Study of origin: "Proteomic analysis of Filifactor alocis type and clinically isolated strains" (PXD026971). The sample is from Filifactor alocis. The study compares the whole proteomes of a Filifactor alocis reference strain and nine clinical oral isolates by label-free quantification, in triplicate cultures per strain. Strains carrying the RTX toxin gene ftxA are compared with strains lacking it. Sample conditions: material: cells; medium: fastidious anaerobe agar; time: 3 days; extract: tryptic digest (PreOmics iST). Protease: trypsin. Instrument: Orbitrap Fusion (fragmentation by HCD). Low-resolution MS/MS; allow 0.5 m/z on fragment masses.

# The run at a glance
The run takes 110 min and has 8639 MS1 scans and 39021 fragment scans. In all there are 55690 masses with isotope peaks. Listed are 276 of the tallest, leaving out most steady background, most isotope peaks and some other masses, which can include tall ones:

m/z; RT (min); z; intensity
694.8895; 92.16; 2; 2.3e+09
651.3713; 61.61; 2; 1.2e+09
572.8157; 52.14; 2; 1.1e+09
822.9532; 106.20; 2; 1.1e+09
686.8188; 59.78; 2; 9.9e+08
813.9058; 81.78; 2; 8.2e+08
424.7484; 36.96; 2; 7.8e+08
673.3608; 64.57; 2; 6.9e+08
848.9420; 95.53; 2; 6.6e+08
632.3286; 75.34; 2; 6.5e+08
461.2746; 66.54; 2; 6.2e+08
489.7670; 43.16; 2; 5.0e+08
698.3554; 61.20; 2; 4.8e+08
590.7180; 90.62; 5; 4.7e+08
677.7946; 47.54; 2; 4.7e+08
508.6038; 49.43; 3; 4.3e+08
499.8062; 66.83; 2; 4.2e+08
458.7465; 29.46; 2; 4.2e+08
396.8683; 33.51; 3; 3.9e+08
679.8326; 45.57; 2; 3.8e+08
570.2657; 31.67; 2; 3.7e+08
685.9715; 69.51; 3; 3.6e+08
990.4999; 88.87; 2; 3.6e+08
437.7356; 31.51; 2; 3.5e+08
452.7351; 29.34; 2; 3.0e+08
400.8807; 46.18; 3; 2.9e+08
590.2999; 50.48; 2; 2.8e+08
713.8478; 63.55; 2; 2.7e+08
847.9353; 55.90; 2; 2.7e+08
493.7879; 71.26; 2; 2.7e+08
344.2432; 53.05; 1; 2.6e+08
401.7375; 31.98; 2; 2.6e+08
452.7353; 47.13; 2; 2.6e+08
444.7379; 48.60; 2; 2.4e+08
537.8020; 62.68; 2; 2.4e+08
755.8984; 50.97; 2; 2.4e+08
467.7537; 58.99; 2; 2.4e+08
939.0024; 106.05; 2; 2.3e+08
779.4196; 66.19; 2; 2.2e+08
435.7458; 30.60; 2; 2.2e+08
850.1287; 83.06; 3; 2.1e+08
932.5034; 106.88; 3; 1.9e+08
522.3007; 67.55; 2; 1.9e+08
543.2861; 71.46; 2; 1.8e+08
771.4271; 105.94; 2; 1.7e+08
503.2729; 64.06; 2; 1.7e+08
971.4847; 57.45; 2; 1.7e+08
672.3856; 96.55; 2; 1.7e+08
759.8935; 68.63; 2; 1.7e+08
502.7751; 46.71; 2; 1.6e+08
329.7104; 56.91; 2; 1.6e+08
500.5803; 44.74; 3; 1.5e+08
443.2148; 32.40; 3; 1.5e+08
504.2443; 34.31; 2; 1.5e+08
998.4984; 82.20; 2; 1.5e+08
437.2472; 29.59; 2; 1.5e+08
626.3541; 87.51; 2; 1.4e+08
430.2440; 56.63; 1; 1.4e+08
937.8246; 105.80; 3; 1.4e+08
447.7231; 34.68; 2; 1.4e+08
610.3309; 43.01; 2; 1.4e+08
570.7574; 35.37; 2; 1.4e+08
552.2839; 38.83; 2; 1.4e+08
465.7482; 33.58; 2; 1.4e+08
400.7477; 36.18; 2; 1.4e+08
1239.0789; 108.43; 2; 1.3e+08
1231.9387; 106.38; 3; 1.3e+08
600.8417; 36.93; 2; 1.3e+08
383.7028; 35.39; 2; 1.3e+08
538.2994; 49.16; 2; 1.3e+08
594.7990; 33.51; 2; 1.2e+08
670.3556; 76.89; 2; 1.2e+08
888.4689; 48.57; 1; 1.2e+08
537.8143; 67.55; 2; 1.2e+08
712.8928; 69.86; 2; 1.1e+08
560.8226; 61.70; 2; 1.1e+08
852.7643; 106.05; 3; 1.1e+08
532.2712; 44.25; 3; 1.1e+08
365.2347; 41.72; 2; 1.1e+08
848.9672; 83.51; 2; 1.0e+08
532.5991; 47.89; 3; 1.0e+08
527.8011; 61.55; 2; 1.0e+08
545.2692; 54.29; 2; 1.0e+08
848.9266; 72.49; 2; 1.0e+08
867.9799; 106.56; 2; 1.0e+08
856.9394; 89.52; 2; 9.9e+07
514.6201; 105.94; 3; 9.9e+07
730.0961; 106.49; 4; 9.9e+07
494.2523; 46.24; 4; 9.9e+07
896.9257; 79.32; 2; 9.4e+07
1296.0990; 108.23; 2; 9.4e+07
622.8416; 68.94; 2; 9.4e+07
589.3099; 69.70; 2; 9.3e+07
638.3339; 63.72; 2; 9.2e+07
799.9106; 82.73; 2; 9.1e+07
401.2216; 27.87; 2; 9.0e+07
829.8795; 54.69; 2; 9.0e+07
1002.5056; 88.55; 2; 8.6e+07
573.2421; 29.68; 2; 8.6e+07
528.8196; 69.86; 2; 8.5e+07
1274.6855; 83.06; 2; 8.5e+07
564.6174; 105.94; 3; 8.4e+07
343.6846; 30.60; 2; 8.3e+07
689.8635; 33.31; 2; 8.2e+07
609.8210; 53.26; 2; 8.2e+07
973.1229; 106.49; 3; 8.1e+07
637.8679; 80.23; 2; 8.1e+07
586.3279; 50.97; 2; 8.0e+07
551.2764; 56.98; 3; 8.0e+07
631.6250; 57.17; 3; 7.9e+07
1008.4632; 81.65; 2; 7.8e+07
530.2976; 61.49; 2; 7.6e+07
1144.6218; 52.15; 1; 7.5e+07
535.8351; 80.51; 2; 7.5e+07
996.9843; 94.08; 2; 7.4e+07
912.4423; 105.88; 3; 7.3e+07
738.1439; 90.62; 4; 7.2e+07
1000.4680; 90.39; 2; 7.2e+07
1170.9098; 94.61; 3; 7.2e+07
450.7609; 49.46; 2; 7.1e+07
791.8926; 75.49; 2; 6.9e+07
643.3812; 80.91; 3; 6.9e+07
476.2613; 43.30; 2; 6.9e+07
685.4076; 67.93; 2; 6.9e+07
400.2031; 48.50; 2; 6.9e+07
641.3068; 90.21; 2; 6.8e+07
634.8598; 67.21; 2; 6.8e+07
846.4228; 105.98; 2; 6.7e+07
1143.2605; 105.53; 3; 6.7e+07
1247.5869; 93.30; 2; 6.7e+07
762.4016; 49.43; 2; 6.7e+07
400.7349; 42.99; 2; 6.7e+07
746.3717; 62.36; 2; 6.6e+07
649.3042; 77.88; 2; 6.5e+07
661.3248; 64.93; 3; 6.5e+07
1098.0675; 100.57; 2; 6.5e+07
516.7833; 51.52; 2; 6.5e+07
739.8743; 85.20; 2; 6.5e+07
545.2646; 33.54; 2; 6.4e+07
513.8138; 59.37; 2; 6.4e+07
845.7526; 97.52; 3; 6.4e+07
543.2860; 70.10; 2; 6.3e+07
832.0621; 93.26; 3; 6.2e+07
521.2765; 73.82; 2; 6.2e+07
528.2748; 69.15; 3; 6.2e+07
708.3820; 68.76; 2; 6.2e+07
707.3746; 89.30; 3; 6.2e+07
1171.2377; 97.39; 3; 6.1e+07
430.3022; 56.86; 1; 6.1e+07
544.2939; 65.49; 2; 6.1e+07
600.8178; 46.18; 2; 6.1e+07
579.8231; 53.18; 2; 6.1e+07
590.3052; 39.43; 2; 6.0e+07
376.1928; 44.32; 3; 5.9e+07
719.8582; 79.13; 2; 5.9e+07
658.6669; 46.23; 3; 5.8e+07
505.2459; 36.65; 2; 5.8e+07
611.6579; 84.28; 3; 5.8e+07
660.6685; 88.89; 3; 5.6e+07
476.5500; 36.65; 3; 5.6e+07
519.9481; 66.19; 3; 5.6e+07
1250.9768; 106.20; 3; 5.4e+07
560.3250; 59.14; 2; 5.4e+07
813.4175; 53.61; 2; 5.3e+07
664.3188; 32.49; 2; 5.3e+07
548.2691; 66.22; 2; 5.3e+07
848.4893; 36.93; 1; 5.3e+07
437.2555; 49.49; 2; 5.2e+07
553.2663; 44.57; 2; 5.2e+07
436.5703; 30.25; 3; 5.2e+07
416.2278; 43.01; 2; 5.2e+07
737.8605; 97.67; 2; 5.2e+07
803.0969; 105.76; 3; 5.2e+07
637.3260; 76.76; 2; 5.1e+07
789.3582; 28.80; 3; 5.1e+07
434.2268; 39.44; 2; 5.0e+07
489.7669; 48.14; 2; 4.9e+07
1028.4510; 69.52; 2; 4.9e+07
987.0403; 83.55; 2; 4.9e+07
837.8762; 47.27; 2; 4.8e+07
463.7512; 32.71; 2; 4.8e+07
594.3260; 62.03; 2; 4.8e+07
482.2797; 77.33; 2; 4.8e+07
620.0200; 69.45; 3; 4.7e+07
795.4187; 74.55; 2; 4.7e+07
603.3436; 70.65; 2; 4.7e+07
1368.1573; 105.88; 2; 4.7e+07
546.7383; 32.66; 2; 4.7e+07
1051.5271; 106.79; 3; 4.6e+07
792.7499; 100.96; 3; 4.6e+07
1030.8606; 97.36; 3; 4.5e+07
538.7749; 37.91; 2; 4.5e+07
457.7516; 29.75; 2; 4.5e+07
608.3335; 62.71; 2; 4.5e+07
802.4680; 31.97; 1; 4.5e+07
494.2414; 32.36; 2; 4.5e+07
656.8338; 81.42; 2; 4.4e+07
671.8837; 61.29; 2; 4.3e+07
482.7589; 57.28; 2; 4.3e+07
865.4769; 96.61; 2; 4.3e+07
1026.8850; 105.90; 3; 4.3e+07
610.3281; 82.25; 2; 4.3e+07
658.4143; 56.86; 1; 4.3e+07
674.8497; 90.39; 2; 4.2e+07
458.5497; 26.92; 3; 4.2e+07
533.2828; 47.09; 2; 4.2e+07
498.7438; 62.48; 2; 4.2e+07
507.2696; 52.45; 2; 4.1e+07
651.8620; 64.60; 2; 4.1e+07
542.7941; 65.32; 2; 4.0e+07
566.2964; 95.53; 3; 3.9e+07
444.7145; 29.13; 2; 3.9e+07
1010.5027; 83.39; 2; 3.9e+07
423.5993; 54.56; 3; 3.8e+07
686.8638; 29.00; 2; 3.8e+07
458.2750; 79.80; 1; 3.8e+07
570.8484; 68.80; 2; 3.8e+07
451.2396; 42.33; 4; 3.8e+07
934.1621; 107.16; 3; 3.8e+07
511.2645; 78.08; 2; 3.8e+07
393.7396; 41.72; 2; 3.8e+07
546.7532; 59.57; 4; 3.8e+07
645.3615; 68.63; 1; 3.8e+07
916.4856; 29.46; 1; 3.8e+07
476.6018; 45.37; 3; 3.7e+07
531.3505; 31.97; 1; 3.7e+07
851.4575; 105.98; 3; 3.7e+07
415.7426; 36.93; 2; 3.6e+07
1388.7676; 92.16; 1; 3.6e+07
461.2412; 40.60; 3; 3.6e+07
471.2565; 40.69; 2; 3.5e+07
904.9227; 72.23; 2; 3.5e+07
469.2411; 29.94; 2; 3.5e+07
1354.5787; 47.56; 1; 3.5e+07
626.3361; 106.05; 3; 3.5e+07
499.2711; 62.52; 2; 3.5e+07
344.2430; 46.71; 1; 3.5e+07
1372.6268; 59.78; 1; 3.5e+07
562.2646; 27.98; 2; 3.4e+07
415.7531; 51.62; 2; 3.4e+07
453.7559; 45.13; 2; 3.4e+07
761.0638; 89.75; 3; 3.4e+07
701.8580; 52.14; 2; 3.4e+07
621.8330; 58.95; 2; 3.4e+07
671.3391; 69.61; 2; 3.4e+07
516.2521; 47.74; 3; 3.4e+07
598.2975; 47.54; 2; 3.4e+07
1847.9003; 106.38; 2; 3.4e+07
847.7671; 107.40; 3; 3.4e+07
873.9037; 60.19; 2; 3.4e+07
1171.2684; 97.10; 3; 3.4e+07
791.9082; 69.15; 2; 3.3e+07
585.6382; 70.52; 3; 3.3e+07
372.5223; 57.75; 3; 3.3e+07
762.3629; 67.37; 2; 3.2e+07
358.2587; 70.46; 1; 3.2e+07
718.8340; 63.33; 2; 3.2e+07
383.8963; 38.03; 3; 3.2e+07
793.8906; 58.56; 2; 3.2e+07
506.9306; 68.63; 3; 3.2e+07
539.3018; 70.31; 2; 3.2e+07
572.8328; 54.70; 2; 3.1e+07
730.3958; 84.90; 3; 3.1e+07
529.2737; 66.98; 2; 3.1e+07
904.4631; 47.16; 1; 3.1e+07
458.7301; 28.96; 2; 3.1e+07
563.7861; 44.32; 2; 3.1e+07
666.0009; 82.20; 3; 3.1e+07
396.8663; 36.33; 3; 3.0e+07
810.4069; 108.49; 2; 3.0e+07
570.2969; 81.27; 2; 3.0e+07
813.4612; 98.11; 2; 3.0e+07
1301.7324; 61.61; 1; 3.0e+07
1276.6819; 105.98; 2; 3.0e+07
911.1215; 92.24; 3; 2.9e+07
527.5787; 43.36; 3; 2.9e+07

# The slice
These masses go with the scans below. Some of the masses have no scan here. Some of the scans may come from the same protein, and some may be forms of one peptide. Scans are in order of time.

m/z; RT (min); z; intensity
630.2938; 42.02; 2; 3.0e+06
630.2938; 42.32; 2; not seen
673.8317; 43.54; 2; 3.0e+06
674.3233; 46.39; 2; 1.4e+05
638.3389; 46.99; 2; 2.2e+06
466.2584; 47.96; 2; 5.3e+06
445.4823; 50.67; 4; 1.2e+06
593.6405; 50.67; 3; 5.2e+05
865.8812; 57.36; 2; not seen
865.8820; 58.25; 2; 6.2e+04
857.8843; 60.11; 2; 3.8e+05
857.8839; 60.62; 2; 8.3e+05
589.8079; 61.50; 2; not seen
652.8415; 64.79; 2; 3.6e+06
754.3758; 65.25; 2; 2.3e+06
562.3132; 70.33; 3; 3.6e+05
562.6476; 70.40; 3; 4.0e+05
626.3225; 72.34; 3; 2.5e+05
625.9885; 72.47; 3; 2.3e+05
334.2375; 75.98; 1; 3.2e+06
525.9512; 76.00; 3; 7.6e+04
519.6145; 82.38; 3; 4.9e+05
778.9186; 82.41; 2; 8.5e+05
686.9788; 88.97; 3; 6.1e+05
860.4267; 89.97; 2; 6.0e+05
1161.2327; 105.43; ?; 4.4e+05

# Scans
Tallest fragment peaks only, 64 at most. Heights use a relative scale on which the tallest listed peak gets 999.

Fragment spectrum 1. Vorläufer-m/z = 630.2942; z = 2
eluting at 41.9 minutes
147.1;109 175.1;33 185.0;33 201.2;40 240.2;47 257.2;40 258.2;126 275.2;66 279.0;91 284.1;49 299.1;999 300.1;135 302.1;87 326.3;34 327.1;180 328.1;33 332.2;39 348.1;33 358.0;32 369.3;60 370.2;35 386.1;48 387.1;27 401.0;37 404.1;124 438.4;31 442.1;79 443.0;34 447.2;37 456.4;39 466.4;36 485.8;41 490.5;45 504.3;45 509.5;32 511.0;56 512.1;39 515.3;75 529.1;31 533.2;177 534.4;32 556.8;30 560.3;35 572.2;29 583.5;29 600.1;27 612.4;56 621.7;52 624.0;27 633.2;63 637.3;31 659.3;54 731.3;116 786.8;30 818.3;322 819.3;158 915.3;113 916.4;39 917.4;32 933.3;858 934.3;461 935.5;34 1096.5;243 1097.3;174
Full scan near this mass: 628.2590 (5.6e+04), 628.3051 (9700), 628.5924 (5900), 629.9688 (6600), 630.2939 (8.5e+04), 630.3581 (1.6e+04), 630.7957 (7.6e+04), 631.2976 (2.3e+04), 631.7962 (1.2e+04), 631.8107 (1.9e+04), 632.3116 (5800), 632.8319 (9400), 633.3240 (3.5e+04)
Assignment: YYDSVVEEQK, 99%
From: Anaerobic ribonucleoside-triphosphate reductase (nrdD, D6GQE0)
Fragment matches: 147.1 y1, 258.2 y2-NH3, 275.2 y2, 299.1 a2, 327.1 b2, 386.1 y3-H2O, 404.1 y3, 442.1 b3, 515.3 y4-H2O, 529.1 b4, 533.2 y4, 534.4 y4 iso1, 731.3 y6, 818.3 y7, 819.3 y7 iso1, 915.3 y8-H2O, 933.3 y8, 934.3 y8 iso1, 1096.5 y9, 1097.3 y9 iso1

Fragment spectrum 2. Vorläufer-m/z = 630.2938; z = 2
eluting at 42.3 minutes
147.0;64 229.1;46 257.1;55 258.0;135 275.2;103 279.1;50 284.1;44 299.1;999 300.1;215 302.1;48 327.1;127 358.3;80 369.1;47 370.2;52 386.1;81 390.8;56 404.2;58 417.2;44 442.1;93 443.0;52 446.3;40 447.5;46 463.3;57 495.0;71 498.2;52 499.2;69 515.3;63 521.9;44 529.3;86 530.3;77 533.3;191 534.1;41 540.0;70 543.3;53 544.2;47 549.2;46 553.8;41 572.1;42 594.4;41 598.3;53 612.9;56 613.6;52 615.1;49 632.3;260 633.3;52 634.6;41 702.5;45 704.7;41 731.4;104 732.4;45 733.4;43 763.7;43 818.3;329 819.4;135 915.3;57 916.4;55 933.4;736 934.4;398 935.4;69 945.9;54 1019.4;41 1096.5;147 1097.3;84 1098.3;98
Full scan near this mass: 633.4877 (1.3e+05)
The same precursor as scan 1 and at about the same time. Recurring here: that scan's y1, y2, y3, y4, y6, y7, y8 and y9.
Assignment: YYDSVVEEQK, 99%
From: Anaerobic ribonucleoside-triphosphate reductase (nrdD, D6GQE0)
Fragment matches: 147.0 y1, 257.1 y2-H2O, 275.2 y2, 299.1 a2, 327.1 b2, 386.1 y3-H2O, 404.2 y3, 442.1 b3, 515.3 y4-H2O, 529.3 b4, 533.3 y4, 534.1 y4 iso1, 632.3 y5, 633.3 y5 iso1, 731.4 y6, 732.4 y6 iso1, 818.3 y7, 819.4 y7 iso1, 915.3 y8-H2O, 933.4 y8, 934.4 y8 iso1, 1096.5 y9, 1097.3 y9 iso1

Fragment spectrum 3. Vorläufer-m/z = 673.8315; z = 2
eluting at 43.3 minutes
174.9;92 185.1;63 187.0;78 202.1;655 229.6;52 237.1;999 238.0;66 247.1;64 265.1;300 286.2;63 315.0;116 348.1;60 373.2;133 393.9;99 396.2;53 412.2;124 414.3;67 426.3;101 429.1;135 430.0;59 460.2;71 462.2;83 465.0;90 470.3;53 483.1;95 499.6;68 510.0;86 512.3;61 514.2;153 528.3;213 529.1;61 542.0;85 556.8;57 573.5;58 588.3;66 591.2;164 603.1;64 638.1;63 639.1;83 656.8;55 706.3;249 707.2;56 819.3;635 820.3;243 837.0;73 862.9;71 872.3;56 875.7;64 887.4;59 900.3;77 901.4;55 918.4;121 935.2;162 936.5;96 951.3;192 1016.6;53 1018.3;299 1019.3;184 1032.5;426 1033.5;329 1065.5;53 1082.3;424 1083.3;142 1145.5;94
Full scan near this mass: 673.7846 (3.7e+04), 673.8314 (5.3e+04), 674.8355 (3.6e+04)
Assignment: SNINVLDENSNK, 99%
From: Anaerobic ribonucleoside-triphosphate reductase (nrdD, D6GQE0)
Fragment matches: 185.1 b2-NH3, 202.1 b2, 315.0 b3, 348.1 y3, 412.2 b4-NH3, 429.1 b4, 462.2 y4, 528.3 b5, 529.1 b5 iso1, 591.2 y5, 706.3 y6, 707.2 y6 iso1, 819.3 y7, 820.3 y7 iso1, 900.3 y8-H2O, 918.4 y8, 1032.5 y9, 1033.5 y9 iso1, 1145.5 y10

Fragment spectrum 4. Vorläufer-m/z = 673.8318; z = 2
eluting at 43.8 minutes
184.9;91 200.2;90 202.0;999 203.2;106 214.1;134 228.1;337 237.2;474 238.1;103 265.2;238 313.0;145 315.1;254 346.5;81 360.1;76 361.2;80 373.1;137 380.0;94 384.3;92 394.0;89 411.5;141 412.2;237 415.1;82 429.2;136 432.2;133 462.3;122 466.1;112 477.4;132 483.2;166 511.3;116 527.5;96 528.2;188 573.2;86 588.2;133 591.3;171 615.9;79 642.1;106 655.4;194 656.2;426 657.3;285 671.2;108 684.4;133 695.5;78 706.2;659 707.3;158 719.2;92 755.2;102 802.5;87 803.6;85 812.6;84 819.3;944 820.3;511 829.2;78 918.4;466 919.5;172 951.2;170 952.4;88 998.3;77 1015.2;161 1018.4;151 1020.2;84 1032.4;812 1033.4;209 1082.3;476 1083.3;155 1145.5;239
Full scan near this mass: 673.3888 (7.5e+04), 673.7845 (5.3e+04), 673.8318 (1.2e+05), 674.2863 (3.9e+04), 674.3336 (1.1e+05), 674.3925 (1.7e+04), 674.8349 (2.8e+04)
Same precursor as scan 3 and at about the same time. Recurring here: that scan's b4, b5, y4, y6, y7, y8, y9 and y10.
Assignment: SNINVLDENSNK, 99%
From: Anaerobic ribonucleoside-triphosphate reductase (nrdD, D6GQE0)
Fragment matches: 184.9 b2-NH3, 202.0 b2, 315.1 b3, 412.2 b4-NH3, 429.2 b4, 462.3 y4, 511.3 b5-NH3, 528.2 b5, 573.2 y10++ or y5-H2O, 706.2 y6, 707.3 y6 iso1, 819.3 y7, 820.3 y7 iso1, 918.4 y8, 919.5 y8 iso1, 1032.4 y9, 1033.4 y9 iso1, 1145.5 y10

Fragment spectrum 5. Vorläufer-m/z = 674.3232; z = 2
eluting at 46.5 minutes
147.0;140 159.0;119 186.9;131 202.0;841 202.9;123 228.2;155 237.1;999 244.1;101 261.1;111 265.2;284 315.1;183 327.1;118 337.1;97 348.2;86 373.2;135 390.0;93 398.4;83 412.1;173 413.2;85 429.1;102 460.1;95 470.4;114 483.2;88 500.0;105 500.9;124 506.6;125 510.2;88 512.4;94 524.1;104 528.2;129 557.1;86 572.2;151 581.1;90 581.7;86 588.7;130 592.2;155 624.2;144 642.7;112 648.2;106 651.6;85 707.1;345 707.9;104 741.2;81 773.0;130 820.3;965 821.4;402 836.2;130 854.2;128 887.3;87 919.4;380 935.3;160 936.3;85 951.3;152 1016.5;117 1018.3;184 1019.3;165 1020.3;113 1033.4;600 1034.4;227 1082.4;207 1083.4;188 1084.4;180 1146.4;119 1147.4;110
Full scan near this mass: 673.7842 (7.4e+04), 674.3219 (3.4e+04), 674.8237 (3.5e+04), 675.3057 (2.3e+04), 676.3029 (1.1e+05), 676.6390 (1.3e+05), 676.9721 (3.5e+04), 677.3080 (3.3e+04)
Compared with scan 4, this peptide measures about 0.98 Da heavier. The peaks in common include that scan's b2, b3, b4 and b5.
Assignment: SNINVLDEN[Deamidated]SNK, 95%
From: Anaerobic ribonucleoside-triphosphate reductase (nrdD, D6GQE0)
Fragment matches: 147.0 y1, 202.0 b2, 244.1 y2-NH3, 261.1 y2, 315.1 b3, 348.2 y3, 412.1 b4-NH3, 429.1 b4, 510.2 b5-H2O, 528.2 b5, 592.2 y5, 707.1 y6, 707.9 y6 iso1, 820.3 y7, 821.4 y7 iso1, 919.4 y8, 1033.4 y9, 1034.4 y9 iso1, 1146.4 y10

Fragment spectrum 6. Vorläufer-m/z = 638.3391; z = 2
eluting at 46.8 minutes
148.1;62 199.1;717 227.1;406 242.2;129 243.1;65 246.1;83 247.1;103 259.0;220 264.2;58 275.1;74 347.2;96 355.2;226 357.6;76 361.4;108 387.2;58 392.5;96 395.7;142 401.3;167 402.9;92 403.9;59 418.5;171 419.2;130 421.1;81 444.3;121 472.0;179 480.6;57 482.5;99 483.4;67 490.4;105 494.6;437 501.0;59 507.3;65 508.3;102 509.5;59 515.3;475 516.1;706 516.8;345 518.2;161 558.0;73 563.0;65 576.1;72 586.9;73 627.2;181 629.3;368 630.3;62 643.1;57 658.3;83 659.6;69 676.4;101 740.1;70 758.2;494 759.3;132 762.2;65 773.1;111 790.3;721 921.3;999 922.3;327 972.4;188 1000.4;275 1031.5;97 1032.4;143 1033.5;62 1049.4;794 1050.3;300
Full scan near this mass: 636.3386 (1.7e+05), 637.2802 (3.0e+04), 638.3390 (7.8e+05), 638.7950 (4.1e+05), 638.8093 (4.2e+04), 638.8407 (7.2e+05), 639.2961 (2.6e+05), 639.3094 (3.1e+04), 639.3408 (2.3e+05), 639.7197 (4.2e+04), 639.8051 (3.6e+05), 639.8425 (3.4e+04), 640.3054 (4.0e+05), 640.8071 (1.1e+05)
Assignment: LIQYENPATAR, 99%
From: Anaerobic ribonucleoside-triphosphate reductase (nrdD, D6GQE0)
Fragment matches: 199.1 a2, 227.1 b2, 246.1 y2, 347.2 y3, 355.2 b3, 515.3 y5, 518.2 b4, 758.2 y7, 759.3 y7 iso1, 921.3 y8, 922.3 y8 iso1, 1032.4 y9-NH3, 1033.5 y9-NH3 iso1, 1049.4 y9, 1050.3 y9 iso1

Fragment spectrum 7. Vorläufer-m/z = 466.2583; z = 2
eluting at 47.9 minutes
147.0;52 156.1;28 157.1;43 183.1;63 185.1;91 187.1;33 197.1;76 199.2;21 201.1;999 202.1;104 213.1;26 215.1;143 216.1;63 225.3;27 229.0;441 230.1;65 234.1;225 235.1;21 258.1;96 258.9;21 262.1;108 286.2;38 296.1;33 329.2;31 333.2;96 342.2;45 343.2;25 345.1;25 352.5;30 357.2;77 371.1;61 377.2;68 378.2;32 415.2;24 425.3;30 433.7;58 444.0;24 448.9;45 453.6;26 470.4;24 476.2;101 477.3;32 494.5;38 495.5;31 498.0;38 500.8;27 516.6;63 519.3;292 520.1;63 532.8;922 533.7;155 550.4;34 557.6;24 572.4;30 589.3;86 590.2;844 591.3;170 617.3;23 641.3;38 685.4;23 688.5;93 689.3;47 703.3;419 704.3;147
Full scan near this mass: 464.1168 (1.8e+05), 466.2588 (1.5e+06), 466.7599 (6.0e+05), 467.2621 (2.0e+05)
Assignment: DLIAGEVSK, 90%
From: Anaerobic ribonucleoside-triphosphate reductase (nrdD, D6GQE0)
Fragment matches: 147.0 y1, 201.1 a2, 229.0 b2, 234.1 y2, 333.2 y3, 342.2 b3, 519.3 y5, 520.1 y5 iso1, 590.2 y6, 591.3 y6 iso1, 685.4 y7-H2O, 703.3 y7, 704.3 y7 iso1

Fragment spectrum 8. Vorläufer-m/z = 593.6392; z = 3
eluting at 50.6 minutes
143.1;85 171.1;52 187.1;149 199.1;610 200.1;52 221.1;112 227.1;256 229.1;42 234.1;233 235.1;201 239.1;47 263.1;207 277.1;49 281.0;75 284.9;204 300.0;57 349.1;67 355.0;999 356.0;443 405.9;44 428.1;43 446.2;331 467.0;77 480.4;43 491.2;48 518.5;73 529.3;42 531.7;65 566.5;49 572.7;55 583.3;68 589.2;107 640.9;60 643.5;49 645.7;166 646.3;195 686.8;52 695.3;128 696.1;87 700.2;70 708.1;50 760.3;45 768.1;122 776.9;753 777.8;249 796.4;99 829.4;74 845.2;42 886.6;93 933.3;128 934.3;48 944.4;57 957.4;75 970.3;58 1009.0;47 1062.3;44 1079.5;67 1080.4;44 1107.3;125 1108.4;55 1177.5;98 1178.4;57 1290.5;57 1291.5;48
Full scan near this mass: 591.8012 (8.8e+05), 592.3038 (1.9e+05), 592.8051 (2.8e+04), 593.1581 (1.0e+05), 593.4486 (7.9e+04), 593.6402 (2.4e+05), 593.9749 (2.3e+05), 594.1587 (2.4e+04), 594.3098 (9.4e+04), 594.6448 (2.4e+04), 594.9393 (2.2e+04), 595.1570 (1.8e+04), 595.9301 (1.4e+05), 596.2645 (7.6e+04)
Assignment: LIYVLDEHNVHPDSK, 99%
From: Anaerobic ribonucleoside-triphosphate reductase (nrdD, D6GQE0)
Fragment matches: 199.1 a2, 227.1 b2, 234.1 y2, 349.1 y3, 355.0 y9+++, 428.1 y4-H2O, 446.2 y4, 531.7 y9++, 583.3 y5, 589.2 y10++, 646.3 y11++, 695.3 y12++, 776.9 y13++, 796.4 y7, 933.3 y8, 934.3 y8 iso1, 1062.3 y9, 1177.5 y10, 1178.4 y10 iso1, 1290.5 y11, 1291.5 y11 iso1

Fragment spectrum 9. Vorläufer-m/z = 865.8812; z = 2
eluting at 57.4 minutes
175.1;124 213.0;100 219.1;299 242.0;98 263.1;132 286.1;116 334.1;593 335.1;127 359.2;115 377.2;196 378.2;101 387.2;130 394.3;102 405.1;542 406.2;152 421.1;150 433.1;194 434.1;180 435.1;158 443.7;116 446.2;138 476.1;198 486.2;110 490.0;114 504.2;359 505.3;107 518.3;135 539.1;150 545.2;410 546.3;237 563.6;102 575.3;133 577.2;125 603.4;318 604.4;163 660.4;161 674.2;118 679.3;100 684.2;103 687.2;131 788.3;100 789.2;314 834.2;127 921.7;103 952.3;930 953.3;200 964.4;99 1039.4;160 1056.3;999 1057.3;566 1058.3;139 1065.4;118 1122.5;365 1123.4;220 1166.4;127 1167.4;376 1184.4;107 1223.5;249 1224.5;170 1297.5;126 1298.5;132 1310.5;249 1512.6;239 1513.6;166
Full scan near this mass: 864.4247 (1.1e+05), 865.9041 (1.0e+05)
Assignment: AM[Oxidation]DSSTGIYEDGLAER, 99%
From: Anaerobic ribonucleoside-triphosphate reductase (nrdD, D6GQE0)
Fragment matches: 175.1 y1, 219.1 b2, 286.1 y2-H2O, 334.1 b3, 421.1 b4, 545.2 y5, 603.4 y11-H2O++, 660.4 y6, 789.2 y7, 952.3 y8, 953.3 y8 iso1, 1065.4 y9, 1122.5 y10, 1123.4 y10 iso1, 1223.5 y11, 1224.5 y11 iso1, 1310.5 y12, 1512.6 y14, 1513.6 y14 iso1

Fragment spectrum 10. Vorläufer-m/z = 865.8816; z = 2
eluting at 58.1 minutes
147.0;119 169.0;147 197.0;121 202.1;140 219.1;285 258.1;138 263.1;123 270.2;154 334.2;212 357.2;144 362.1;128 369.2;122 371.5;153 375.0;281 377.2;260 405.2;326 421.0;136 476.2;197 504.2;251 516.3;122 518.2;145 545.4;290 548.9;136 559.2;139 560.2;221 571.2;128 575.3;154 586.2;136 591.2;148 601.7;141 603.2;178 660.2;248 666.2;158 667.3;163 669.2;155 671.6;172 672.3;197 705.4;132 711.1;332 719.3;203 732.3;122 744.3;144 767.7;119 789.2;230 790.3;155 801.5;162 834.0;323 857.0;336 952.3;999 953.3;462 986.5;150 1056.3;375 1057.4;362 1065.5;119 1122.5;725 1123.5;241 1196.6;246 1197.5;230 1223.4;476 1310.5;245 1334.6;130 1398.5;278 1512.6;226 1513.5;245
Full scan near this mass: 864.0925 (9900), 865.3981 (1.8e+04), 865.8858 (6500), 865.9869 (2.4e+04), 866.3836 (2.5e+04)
Same precursor as scan 9. Shared peaks include scan 9's y6, y7, y8, y9, y10, y11, y12 and y14.
Assignment: AM[Oxidation]DSSTGIYEDGLAER, 99%
From: Anaerobic ribonucleoside-triphosphate reductase (nrdD, D6GQE0)
Fragment matches: 219.1 b2, 375.0 y3, 421.0 b4, 660.2 y6, 666.2 b7, 789.2 y7, 857.0 precursor-H2O++, 952.3 y8, 953.3 y8 iso1, 1065.5 y9, 1122.5 y10, 1123.5 y10 iso1, 1223.4 y11, 1310.5 y12, 1512.6 y14, 1513.5 y14 iso1

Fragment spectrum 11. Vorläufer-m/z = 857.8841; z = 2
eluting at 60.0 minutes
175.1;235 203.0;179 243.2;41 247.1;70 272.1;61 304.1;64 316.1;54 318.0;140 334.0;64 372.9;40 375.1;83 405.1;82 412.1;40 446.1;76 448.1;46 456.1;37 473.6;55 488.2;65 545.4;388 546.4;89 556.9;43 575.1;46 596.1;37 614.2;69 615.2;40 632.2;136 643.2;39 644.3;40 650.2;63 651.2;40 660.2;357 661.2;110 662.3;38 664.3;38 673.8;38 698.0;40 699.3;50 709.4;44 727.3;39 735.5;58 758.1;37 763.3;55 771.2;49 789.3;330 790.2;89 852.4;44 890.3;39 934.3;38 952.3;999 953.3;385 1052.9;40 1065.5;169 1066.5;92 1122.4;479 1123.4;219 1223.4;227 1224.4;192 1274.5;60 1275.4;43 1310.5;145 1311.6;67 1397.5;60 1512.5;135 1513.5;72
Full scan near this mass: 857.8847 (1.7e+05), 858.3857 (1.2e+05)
Compared with scan 9, this peptide measures about 15.99 Da lighter. The peaks in common include scan 9's y6, y7, y8, y9, y10, y11, y12 and y14. Shifted by that mass: scan 9's b2 to 203.0, b3 to 318.0, b4 to 405.1.
Assignment: AMDSSTGIYEDGLAER, 99%
From: Anaerobic ribonucleoside-triphosphate reductase (nrdD, D6GQE0)
Fragment matches: 175.1 y1 or a2, 203.0 b2, 304.1 y2, 318.0 b3, 375.1 y3, 405.1 b4, 488.2 y4, 545.4 y5, 546.4 y5 iso1, 575.1 b6-H2O, 632.2 b7-H2O, 643.2 y6-NH3, 650.2 b7, 660.2 y6, 661.2 y6 iso1, 699.3 y13++, 763.3 b8, 771.2 y7-H2O, 789.3 y7, 790.2 y7 iso1, 934.3 y8-H2O, 952.3 y8, 953.3 y8 iso1, 1065.5 y9, 1066.5 y9 iso1, 1122.4 y10, 1123.4 y10 iso1, 1223.4 y11, 1224.4 y11 iso1, 1310.5 y12, 1311.6 y12 iso1, 1397.5 y13, 1512.5 y14, 1513.5 y14 iso1

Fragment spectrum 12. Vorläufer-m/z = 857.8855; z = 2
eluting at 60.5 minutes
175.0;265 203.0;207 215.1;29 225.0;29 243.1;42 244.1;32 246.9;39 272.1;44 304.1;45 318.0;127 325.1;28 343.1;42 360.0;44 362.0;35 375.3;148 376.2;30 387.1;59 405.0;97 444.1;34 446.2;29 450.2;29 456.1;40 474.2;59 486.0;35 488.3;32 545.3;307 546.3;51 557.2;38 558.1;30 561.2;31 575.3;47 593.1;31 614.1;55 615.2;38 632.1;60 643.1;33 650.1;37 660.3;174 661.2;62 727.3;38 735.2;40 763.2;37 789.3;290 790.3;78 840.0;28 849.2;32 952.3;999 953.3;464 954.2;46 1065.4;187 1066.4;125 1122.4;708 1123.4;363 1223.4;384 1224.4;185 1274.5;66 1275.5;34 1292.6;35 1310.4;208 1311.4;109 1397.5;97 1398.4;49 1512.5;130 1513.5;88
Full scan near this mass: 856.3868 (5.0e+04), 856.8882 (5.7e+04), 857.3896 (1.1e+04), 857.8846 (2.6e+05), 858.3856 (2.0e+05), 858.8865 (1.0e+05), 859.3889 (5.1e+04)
The same precursor as scan 11. Recurring here: scan 11's y7, y8, y9, y10, y11, y12, y13 and y14.
Assignment: AMDSSTGIYEDGLAER, 99%
From: Anaerobic ribonucleoside-triphosphate reductase (nrdD, D6GQE0)
Fragment matches: 175.0 y1 or a2, 203.0 b2, 304.1 y2, 318.0 b3, 375.3 y3, 376.2 y3 iso1, 387.1 b4-H2O, 405.0 b4, 474.2 b5-H2O, 488.3 y4, 545.3 y5, 546.3 y5 iso1, 593.1 b6, 632.1 b7-H2O, 643.1 y6-NH3, 650.1 b7, 660.3 y6, 661.2 y6 iso1, 735.2 a8, 763.2 b8, 789.3 y7, 790.3 y7 iso1, 952.3 y8, 953.3 y8 iso1, 1065.4 y9, 1066.4 y9 iso1, 1122.4 y10, 1123.4 y10 iso1, 1223.4 y11, 1224.4 y11 iso1, 1292.6 y12-H2O, 1310.4 y12, 1311.4 y12 iso1, 1397.5 y13, 1398.4 y13 iso1, 1512.5 y14, 1513.5 y14 iso1

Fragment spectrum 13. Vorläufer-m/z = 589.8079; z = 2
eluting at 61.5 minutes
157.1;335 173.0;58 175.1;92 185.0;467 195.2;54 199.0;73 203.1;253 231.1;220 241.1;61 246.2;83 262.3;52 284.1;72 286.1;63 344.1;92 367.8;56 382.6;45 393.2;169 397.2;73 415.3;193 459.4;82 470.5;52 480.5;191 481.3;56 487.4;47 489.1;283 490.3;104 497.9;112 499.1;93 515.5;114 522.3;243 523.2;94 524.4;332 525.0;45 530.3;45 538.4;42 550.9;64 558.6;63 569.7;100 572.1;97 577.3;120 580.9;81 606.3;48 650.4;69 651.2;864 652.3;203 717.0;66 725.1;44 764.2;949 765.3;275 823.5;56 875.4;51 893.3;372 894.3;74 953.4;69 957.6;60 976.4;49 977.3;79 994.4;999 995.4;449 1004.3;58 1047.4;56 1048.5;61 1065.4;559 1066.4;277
Assignment: IATEIEEFAR, 99%
From: Anaerobic ribonucleoside-triphosphate reductase (nrdD, D6GQE0)
Fragment matches: 157.1 a2, 175.1 y1, 185.0 b2, 246.2 y2, 286.1 b3, 382.6 y6++, 393.2 y3, 397.2 b4-H2O, 415.3 b4, 497.9 y8++, 522.3 y4, 523.2 y4 iso1, 524.4 y9-H2O++, 580.9 precursor-H2O++, 651.2 y5, 652.3 y5 iso1, 764.2 y6, 765.3 y6 iso1, 875.4 y7-H2O, 893.3 y7, 894.3 y7 iso1, 977.3 y8-NH3, 994.4 y8, 995.4 y8 iso1, 1004.3 b9, 1047.4 y9-H2O, 1065.4 y9, 1066.4 y9 iso1

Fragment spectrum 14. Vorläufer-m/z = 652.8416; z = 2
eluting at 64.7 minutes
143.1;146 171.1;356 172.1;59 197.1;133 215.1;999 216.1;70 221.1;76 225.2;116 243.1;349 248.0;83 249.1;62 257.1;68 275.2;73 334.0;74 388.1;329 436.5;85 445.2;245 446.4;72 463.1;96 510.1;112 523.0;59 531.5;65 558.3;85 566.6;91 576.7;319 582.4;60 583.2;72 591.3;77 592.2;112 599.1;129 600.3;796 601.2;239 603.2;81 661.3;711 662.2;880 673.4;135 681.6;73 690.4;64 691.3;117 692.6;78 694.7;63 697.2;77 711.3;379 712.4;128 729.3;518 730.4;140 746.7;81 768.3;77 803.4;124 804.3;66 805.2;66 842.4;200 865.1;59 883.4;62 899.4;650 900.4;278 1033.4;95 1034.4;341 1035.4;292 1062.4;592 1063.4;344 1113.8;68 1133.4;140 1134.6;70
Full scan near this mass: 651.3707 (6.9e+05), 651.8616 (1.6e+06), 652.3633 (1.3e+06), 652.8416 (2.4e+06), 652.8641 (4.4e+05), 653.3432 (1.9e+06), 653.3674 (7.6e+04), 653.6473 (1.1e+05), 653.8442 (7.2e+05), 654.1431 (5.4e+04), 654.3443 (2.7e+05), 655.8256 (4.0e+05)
Assignment: EIYGIEPDLQK, 99%
From: Anaerobic ribonucleoside-triphosphate reductase (nrdD, D6GQE0)
Fragment matches: 215.1 a2, 225.2 b2-H2O, 243.1 b2, 257.1 y2-H2O, 275.2 y2, 388.1 y3, 445.2 b4-H2O, 463.1 b4, 558.3 b5-H2O, 582.4 y5-H2O, 583.2 y5-NH3, 600.3 y5, 601.2 y5 iso1, 729.3 y6, 730.4 y6 iso1, 842.4 y7, 899.4 y8, 900.4 y8 iso1, 1062.4 y9, 1063.4 y9 iso1

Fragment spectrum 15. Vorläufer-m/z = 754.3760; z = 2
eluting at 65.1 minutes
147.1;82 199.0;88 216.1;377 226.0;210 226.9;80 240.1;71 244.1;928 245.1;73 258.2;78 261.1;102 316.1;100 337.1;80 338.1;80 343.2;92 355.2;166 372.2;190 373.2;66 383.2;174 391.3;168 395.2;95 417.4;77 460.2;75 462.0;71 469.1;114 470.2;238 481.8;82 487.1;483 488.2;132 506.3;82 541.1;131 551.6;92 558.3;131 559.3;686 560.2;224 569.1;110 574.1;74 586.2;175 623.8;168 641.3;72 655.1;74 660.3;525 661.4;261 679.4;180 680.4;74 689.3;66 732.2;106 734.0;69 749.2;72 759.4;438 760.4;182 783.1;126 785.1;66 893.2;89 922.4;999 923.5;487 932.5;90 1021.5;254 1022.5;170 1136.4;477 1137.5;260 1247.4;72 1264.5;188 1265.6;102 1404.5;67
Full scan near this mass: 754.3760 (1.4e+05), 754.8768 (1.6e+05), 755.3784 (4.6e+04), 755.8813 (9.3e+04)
Assignment: NEQDVYVTPAFPK, 99%
From: Anaerobic ribonucleoside-triphosphate reductase (nrdD, D6GQE0)
Fragment matches: 147.1 y1, 216.1 a2, 226.0 b2-H2O or y2-H2O, 244.1 y2, 355.2 b3-NH3, 372.2 b3, 391.3 y3, 469.1 b4-H2O, 470.2 b4-NH3, 487.1 b4, 488.2 b4 iso1, 559.3 y5, 560.2 y5 iso1, 569.1 b5-NH3, 586.2 b5, 623.8 y11-H2O++, 660.3 y6, 661.4 y6 iso1, 732.2 b6-NH3, 749.2 b6, 759.4 y7, 760.4 y7 iso1, 922.4 y8, 923.5 y8 iso1, 1021.5 y9, 1022.5 y9 iso1, 1136.4 y10, 1137.5 y10 iso1, 1264.5 b11, 1265.6 b11 iso1

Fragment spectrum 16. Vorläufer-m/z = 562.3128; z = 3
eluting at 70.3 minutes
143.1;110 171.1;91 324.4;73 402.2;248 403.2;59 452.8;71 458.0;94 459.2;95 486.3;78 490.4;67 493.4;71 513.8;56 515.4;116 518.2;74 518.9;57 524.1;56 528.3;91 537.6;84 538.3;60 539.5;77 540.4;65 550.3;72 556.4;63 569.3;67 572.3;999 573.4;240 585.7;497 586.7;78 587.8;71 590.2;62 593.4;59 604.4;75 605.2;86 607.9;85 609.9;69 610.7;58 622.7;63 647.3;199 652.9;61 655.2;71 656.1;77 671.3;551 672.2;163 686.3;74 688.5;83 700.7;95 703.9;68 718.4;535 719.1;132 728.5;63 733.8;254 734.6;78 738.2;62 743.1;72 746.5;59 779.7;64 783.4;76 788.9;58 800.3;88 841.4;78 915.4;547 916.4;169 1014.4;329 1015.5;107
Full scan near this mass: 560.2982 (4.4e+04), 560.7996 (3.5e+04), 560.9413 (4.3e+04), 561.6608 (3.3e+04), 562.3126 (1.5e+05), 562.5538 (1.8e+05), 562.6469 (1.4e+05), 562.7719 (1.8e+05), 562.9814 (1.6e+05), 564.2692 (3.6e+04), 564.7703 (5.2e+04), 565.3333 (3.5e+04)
Assignment: KVNTIDEDVVGILNR, 99%
From: Anaerobic ribonucleoside-triphosphate reductase (nrdD, D6GQE0)
Fragment matches: 402.2 y3, 403.2 y3 iso1, 458.0 b8++, 515.4 y4, 528.3 a5, 538.3 b5-H2O, 572.3 y5, 573.4 y5 iso1, 585.7 b11++, 671.3 b6 or y6, 783.4 b7-NH3, 800.3 b7, 915.4 b8, 916.4 b8 iso1, 1014.4 y9 or b9

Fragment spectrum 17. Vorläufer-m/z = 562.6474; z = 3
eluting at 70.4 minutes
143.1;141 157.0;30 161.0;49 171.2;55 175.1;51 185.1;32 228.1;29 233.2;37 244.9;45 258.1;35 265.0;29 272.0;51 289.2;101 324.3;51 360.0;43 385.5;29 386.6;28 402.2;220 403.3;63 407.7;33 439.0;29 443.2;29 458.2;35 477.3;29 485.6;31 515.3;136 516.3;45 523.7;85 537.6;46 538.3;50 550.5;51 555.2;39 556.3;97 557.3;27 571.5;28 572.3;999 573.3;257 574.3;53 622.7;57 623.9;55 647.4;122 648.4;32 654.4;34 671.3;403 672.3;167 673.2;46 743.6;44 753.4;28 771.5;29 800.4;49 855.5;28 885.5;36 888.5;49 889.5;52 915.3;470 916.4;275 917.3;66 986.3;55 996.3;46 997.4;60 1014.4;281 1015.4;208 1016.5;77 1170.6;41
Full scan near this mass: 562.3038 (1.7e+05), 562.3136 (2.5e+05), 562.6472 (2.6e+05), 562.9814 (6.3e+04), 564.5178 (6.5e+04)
Assignment: KVNTIDEDVVGILNR selected as M+1, 99%
From: Anaerobic ribonucleoside-triphosphate reductase (nrdD, D6GQE0)
Fragment matches: 175.1 y1, 228.1 b2, 258.1 y4++, 289.2 y2, 402.2 y3, 403.3 y3 iso1, 458.2 b8++, 515.3 y4, 516.3 y4 iso1, 538.3 b5-H2O, 555.2 y5-NH3, 556.3 b5, 572.3 y5, 573.3 y5 iso1, 671.3 b6 or y6, 753.4 y7-NH3, 800.4 b7, 885.5 y8, 915.3 b8, 916.4 b8 iso1, 1014.4 b9 or y9, 1170.6 b11

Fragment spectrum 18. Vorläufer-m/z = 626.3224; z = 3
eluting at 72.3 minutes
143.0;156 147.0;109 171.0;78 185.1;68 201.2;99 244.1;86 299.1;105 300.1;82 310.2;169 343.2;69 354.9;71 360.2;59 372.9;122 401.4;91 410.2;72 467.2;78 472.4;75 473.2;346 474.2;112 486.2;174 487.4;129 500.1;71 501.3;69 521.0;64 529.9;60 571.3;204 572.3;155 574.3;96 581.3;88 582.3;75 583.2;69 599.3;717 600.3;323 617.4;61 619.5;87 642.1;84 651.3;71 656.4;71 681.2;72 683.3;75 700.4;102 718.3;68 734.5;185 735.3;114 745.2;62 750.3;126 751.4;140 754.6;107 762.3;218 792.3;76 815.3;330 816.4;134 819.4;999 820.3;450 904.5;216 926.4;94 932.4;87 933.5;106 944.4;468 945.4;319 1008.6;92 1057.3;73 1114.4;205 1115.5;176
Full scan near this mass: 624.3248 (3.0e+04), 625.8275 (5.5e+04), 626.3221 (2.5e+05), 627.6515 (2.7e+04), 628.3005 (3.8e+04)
Assignment: RDLTIYGIEDQVYYK selected as M+1, 99%
From: Anaerobic ribonucleoside-triphosphate reductase (nrdD, D6GQE0)
Fragment matches: 147.0 y1, 244.1 a2, 310.2 y2, 401.4 b7-H2O++, 410.2 b7++, 467.2 b8++, 473.2 y3, 474.2 y3 iso1, 486.2 b4, 571.3 a5, 572.3 y4, 581.3 b5-H2O, 599.3 b5, 600.3 b5 iso1, 683.3 y5-NH3, 700.4 y5, 762.3 b6, 815.3 y6, 816.4 y6 iso1, 819.4 b7, 820.3 b7 iso1, 932.4 b8, 944.4 y7, 945.4 y7 iso1, 1057.3 y8, 1114.4 y9, 1115.5 y9 iso1

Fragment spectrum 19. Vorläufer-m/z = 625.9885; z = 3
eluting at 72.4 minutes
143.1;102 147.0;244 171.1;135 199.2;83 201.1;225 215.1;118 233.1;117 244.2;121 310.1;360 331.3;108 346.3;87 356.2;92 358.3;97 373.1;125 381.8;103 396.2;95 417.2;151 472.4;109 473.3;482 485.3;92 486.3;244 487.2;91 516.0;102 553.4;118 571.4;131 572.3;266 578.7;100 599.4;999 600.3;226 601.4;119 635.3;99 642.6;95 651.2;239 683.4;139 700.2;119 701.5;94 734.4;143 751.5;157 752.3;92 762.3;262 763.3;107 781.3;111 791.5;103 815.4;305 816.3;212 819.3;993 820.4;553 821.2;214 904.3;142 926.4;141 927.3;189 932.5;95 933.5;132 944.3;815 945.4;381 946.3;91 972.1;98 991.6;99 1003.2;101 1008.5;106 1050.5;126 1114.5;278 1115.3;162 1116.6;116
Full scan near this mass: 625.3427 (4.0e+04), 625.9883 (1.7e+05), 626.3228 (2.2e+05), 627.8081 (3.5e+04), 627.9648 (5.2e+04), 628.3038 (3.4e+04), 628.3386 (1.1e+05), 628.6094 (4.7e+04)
Assignment: RDLTIYGIEDQVYYK, 98%
From: Anaerobic ribonucleoside-triphosphate reductase (nrdD, D6GQE0)
Fragment matches: 147.0 y1, 310.1 y2, 381.8 b6++, 473.3 y3, 486.3 b4, 487.2 b4 iso1, 571.4 a5, 572.3 y4, 599.4 b5, 600.3 b5 iso1, 700.2 y5, 734.4 a6, 762.3 b6, 763.3 b6 iso1, 815.4 y6, 819.3 b7, 820.4 b7 iso1, 932.5 b8, 944.3 y7, 945.4 y7 iso1, 1114.5 y9

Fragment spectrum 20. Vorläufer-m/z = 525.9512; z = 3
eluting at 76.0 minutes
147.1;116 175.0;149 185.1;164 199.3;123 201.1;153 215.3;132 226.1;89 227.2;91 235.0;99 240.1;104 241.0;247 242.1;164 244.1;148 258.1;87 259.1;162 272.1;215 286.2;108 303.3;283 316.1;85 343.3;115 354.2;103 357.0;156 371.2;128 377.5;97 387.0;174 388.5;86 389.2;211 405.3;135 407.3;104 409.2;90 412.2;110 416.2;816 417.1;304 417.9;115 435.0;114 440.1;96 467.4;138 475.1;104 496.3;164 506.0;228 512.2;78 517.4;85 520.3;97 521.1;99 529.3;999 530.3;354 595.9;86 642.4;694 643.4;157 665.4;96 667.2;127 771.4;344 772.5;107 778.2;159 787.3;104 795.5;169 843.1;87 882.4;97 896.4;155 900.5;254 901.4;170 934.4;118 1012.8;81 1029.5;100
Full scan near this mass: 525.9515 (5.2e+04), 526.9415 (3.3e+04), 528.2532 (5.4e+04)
Assignment: EAAYIQEEILLQR, 99%
From: Anaerobic ribonucleoside-triphosphate reductase (nrdD, D6GQE0)
Fragment matches: 175.0 y1, 201.1 b2, 244.1 a3, 272.1 b3, 303.3 y2, 416.2 y3, 417.1 y3 iso1, 512.2 y4-NH3, 529.3 y4, 530.3 y4 iso1, 642.4 y5, 643.4 y5 iso1, 771.4 y6, 772.5 y6 iso1, 787.3 b7-H2O, 900.5 y7, 901.4 y7 iso1, 934.4 b8, 1029.5 b9-H2O

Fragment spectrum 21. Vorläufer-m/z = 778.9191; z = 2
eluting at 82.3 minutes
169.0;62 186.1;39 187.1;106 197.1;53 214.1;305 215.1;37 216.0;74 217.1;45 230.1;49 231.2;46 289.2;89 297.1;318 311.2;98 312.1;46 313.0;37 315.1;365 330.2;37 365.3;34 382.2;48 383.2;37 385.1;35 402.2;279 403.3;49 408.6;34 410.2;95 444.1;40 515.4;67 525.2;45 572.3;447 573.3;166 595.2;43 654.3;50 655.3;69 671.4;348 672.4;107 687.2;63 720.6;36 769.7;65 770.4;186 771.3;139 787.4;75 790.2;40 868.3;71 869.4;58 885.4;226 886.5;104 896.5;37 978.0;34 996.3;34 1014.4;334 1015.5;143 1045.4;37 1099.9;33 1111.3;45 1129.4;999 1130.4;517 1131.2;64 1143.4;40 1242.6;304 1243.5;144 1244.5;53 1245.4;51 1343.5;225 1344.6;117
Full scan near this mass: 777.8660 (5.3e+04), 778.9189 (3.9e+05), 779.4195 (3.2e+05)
Compared with scan 16, the neutral mass is about 128.09 Da lighter. Recurring here: scan 16's y3 and y5. Shifted by that mass: scan 16's b8 to 787.4 (b7 here).
Assignment: VNTIDEDVVGILNR, 99%
From: Anaerobic ribonucleoside-triphosphate reductase (nrdD, D6GQE0)
Fragment matches: 186.1 a2, 197.1 b2-NH3, 214.1 b2, 289.2 y2, 297.1 b3-H2O, 315.1 b3, 385.1 y3-NH3, 402.2 y3, 403.3 y3 iso1, 410.2 b4-H2O, 525.2 b5-H2O, 572.3 y5, 573.3 y5 iso1, 655.3 b6-NH3, 671.4 y6, 787.4 b7, 885.4 y8, 996.3 y9-H2O, 1014.4 y9, 1015.5 y9 iso1, 1129.4 y10, 1130.4 y10 iso1, 1242.6 y11, 1243.5 y11 iso1, 1343.5 y12, 1344.6 y12 iso1

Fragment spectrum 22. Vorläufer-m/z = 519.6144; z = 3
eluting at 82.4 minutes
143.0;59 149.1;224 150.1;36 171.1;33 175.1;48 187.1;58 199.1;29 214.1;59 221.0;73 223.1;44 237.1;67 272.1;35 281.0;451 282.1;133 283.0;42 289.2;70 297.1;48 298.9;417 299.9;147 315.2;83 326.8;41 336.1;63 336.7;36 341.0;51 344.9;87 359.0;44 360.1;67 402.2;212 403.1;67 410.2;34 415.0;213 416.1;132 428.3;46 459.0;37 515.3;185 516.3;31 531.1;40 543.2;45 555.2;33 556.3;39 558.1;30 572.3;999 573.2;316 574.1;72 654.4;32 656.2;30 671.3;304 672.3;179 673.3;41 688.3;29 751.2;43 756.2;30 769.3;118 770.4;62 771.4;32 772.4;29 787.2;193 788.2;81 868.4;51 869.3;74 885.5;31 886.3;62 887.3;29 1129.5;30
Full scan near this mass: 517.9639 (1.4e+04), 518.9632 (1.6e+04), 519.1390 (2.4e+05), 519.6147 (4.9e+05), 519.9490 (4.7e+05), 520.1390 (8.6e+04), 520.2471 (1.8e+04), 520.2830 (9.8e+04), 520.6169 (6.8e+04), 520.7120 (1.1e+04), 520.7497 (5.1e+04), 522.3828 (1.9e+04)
Same neutral mass as scan 21, in a different charge state and at about the same time. Shared peaks include that scan's b2, b3, b7, y2, y3, y5, y6 and y8.
Assignment: VNTIDEDVVGILNR, 99%
From: Anaerobic ribonucleoside-triphosphate reductase (nrdD, D6GQE0)
Fragment matches: 175.1 y1, 214.1 b2, 289.2 y2, 315.2 b3, 402.2 y3, 403.1 y3 iso1, 410.2 b4-H2O, 428.3 b4, 515.3 y4, 516.3 y4 iso1, 543.2 b5, 572.3 y5, 573.2 y5 iso1, 671.3 y6, 769.3 b7-H2O, 770.4 b7-H2O iso1, 787.2 b7, 788.2 b7 iso1, 885.5 y8, 886.3 b8, 887.3 b8 iso1

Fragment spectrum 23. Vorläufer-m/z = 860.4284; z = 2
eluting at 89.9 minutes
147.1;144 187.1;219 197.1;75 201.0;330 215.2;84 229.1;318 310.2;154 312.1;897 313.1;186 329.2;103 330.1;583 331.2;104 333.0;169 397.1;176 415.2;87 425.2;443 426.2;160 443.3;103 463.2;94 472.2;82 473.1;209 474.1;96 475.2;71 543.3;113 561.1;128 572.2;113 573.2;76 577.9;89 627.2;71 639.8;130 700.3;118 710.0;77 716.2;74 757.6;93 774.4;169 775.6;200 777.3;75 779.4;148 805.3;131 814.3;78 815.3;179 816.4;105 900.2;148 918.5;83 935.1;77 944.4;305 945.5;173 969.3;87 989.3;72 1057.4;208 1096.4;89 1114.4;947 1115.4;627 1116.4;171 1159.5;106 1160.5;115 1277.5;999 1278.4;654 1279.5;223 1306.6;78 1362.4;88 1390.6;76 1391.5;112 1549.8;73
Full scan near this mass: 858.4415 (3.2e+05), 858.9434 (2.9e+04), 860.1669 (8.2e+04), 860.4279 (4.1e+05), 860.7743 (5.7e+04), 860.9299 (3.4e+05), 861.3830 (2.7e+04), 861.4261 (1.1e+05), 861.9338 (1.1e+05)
Compared with scan 19, this peptide measures about 156.10 Da lighter. Shared peaks include scan 19's y1, y2, y3, y4, y5, y6, y7 and y9. Moved by the same mass: scan 19's b4 to 330.1 (b3 here), b5 to 443.3 (b4 here).
Assignment: DLTIYGIEDQVYYK, 99%
From: Anaerobic ribonucleoside-triphosphate reductase (nrdD, D6GQE0)
Fragment matches: 147.1 y1, 201.0 a2, 229.1 b2, 310.2 y2, 312.1 b3-H2O, 330.1 b3, 415.2 a4, 425.2 b4-H2O, 426.2 b4-H2O iso1, 443.3 b4, 473.1 y3, 572.2 y4, 700.3 y5, 815.3 y6, 816.4 y6 iso1, 944.4 y7, 945.5 y7 iso1, 1057.4 y8, 1096.4 y9-H2O, 1114.4 y9, 1115.4 y9 iso1, 1277.5 y10, 1278.4 y10 iso1, 1390.6 y11

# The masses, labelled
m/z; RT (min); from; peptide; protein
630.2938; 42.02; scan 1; YYDSVVEEQK; nrdD
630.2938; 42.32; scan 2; YYDSVVEEQK; nrdD
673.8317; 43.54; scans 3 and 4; SNINVLDENSNK; nrdD
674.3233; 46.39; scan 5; SNINVLDEN[Deamidated]SNK; nrdD
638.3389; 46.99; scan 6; LIQYENPATAR; nrdD
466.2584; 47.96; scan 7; DLIAGEVSK; nrdD
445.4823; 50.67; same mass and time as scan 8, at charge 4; LIYVLDEHNVHPDSK; nrdD
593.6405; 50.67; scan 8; LIYVLDEHNVHPDSK; nrdD
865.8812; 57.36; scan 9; AM[Oxidation]DSSTGIYEDGLAER; nrdD
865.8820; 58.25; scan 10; AM[Oxidation]DSSTGIYEDGLAER; nrdD
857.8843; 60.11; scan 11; AMDSSTGIYEDGLAER; nrdD
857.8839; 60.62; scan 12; AMDSSTGIYEDGLAER; nrdD
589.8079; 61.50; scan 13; IATEIEEFAR; nrdD
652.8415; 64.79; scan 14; EIYGIEPDLQK; nrdD
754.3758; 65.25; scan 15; NEQDVYVTPAFPK; nrdD
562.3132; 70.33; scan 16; KVNTIDEDVVGILNR; nrdD
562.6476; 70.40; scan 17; KVNTIDEDVVGILNR selected as M+1; nrdD
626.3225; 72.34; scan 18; RDLTIYGIEDQVYYK selected as M+1; nrdD
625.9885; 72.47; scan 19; RDLTIYGIEDQVYYK; nrdD
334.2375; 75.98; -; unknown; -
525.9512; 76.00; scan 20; EAAYIQEEILLQR; nrdD
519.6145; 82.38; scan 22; VNTIDEDVVGILNR; nrdD
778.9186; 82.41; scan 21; VNTIDEDVVGILNR; nrdD
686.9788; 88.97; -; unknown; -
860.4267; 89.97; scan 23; DLTIYGIEDQVYYK; nrdD
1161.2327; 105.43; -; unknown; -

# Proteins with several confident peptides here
- Scans 1, 2, 3, 4, 5, 6, 7, 8, 9, 10, 11, 12, 13, 14, 15, 16, 17, 18, 19, 20, 21, 22 and 23: 14 peptides of Anaerobic ribonucleoside-triphosphate reductase (nrdD, D6GQE0). These scans cover residues 27-52, 56-81, 95-121, 131-139, 243-263, 315-327 and 333-360 of its 717 residues.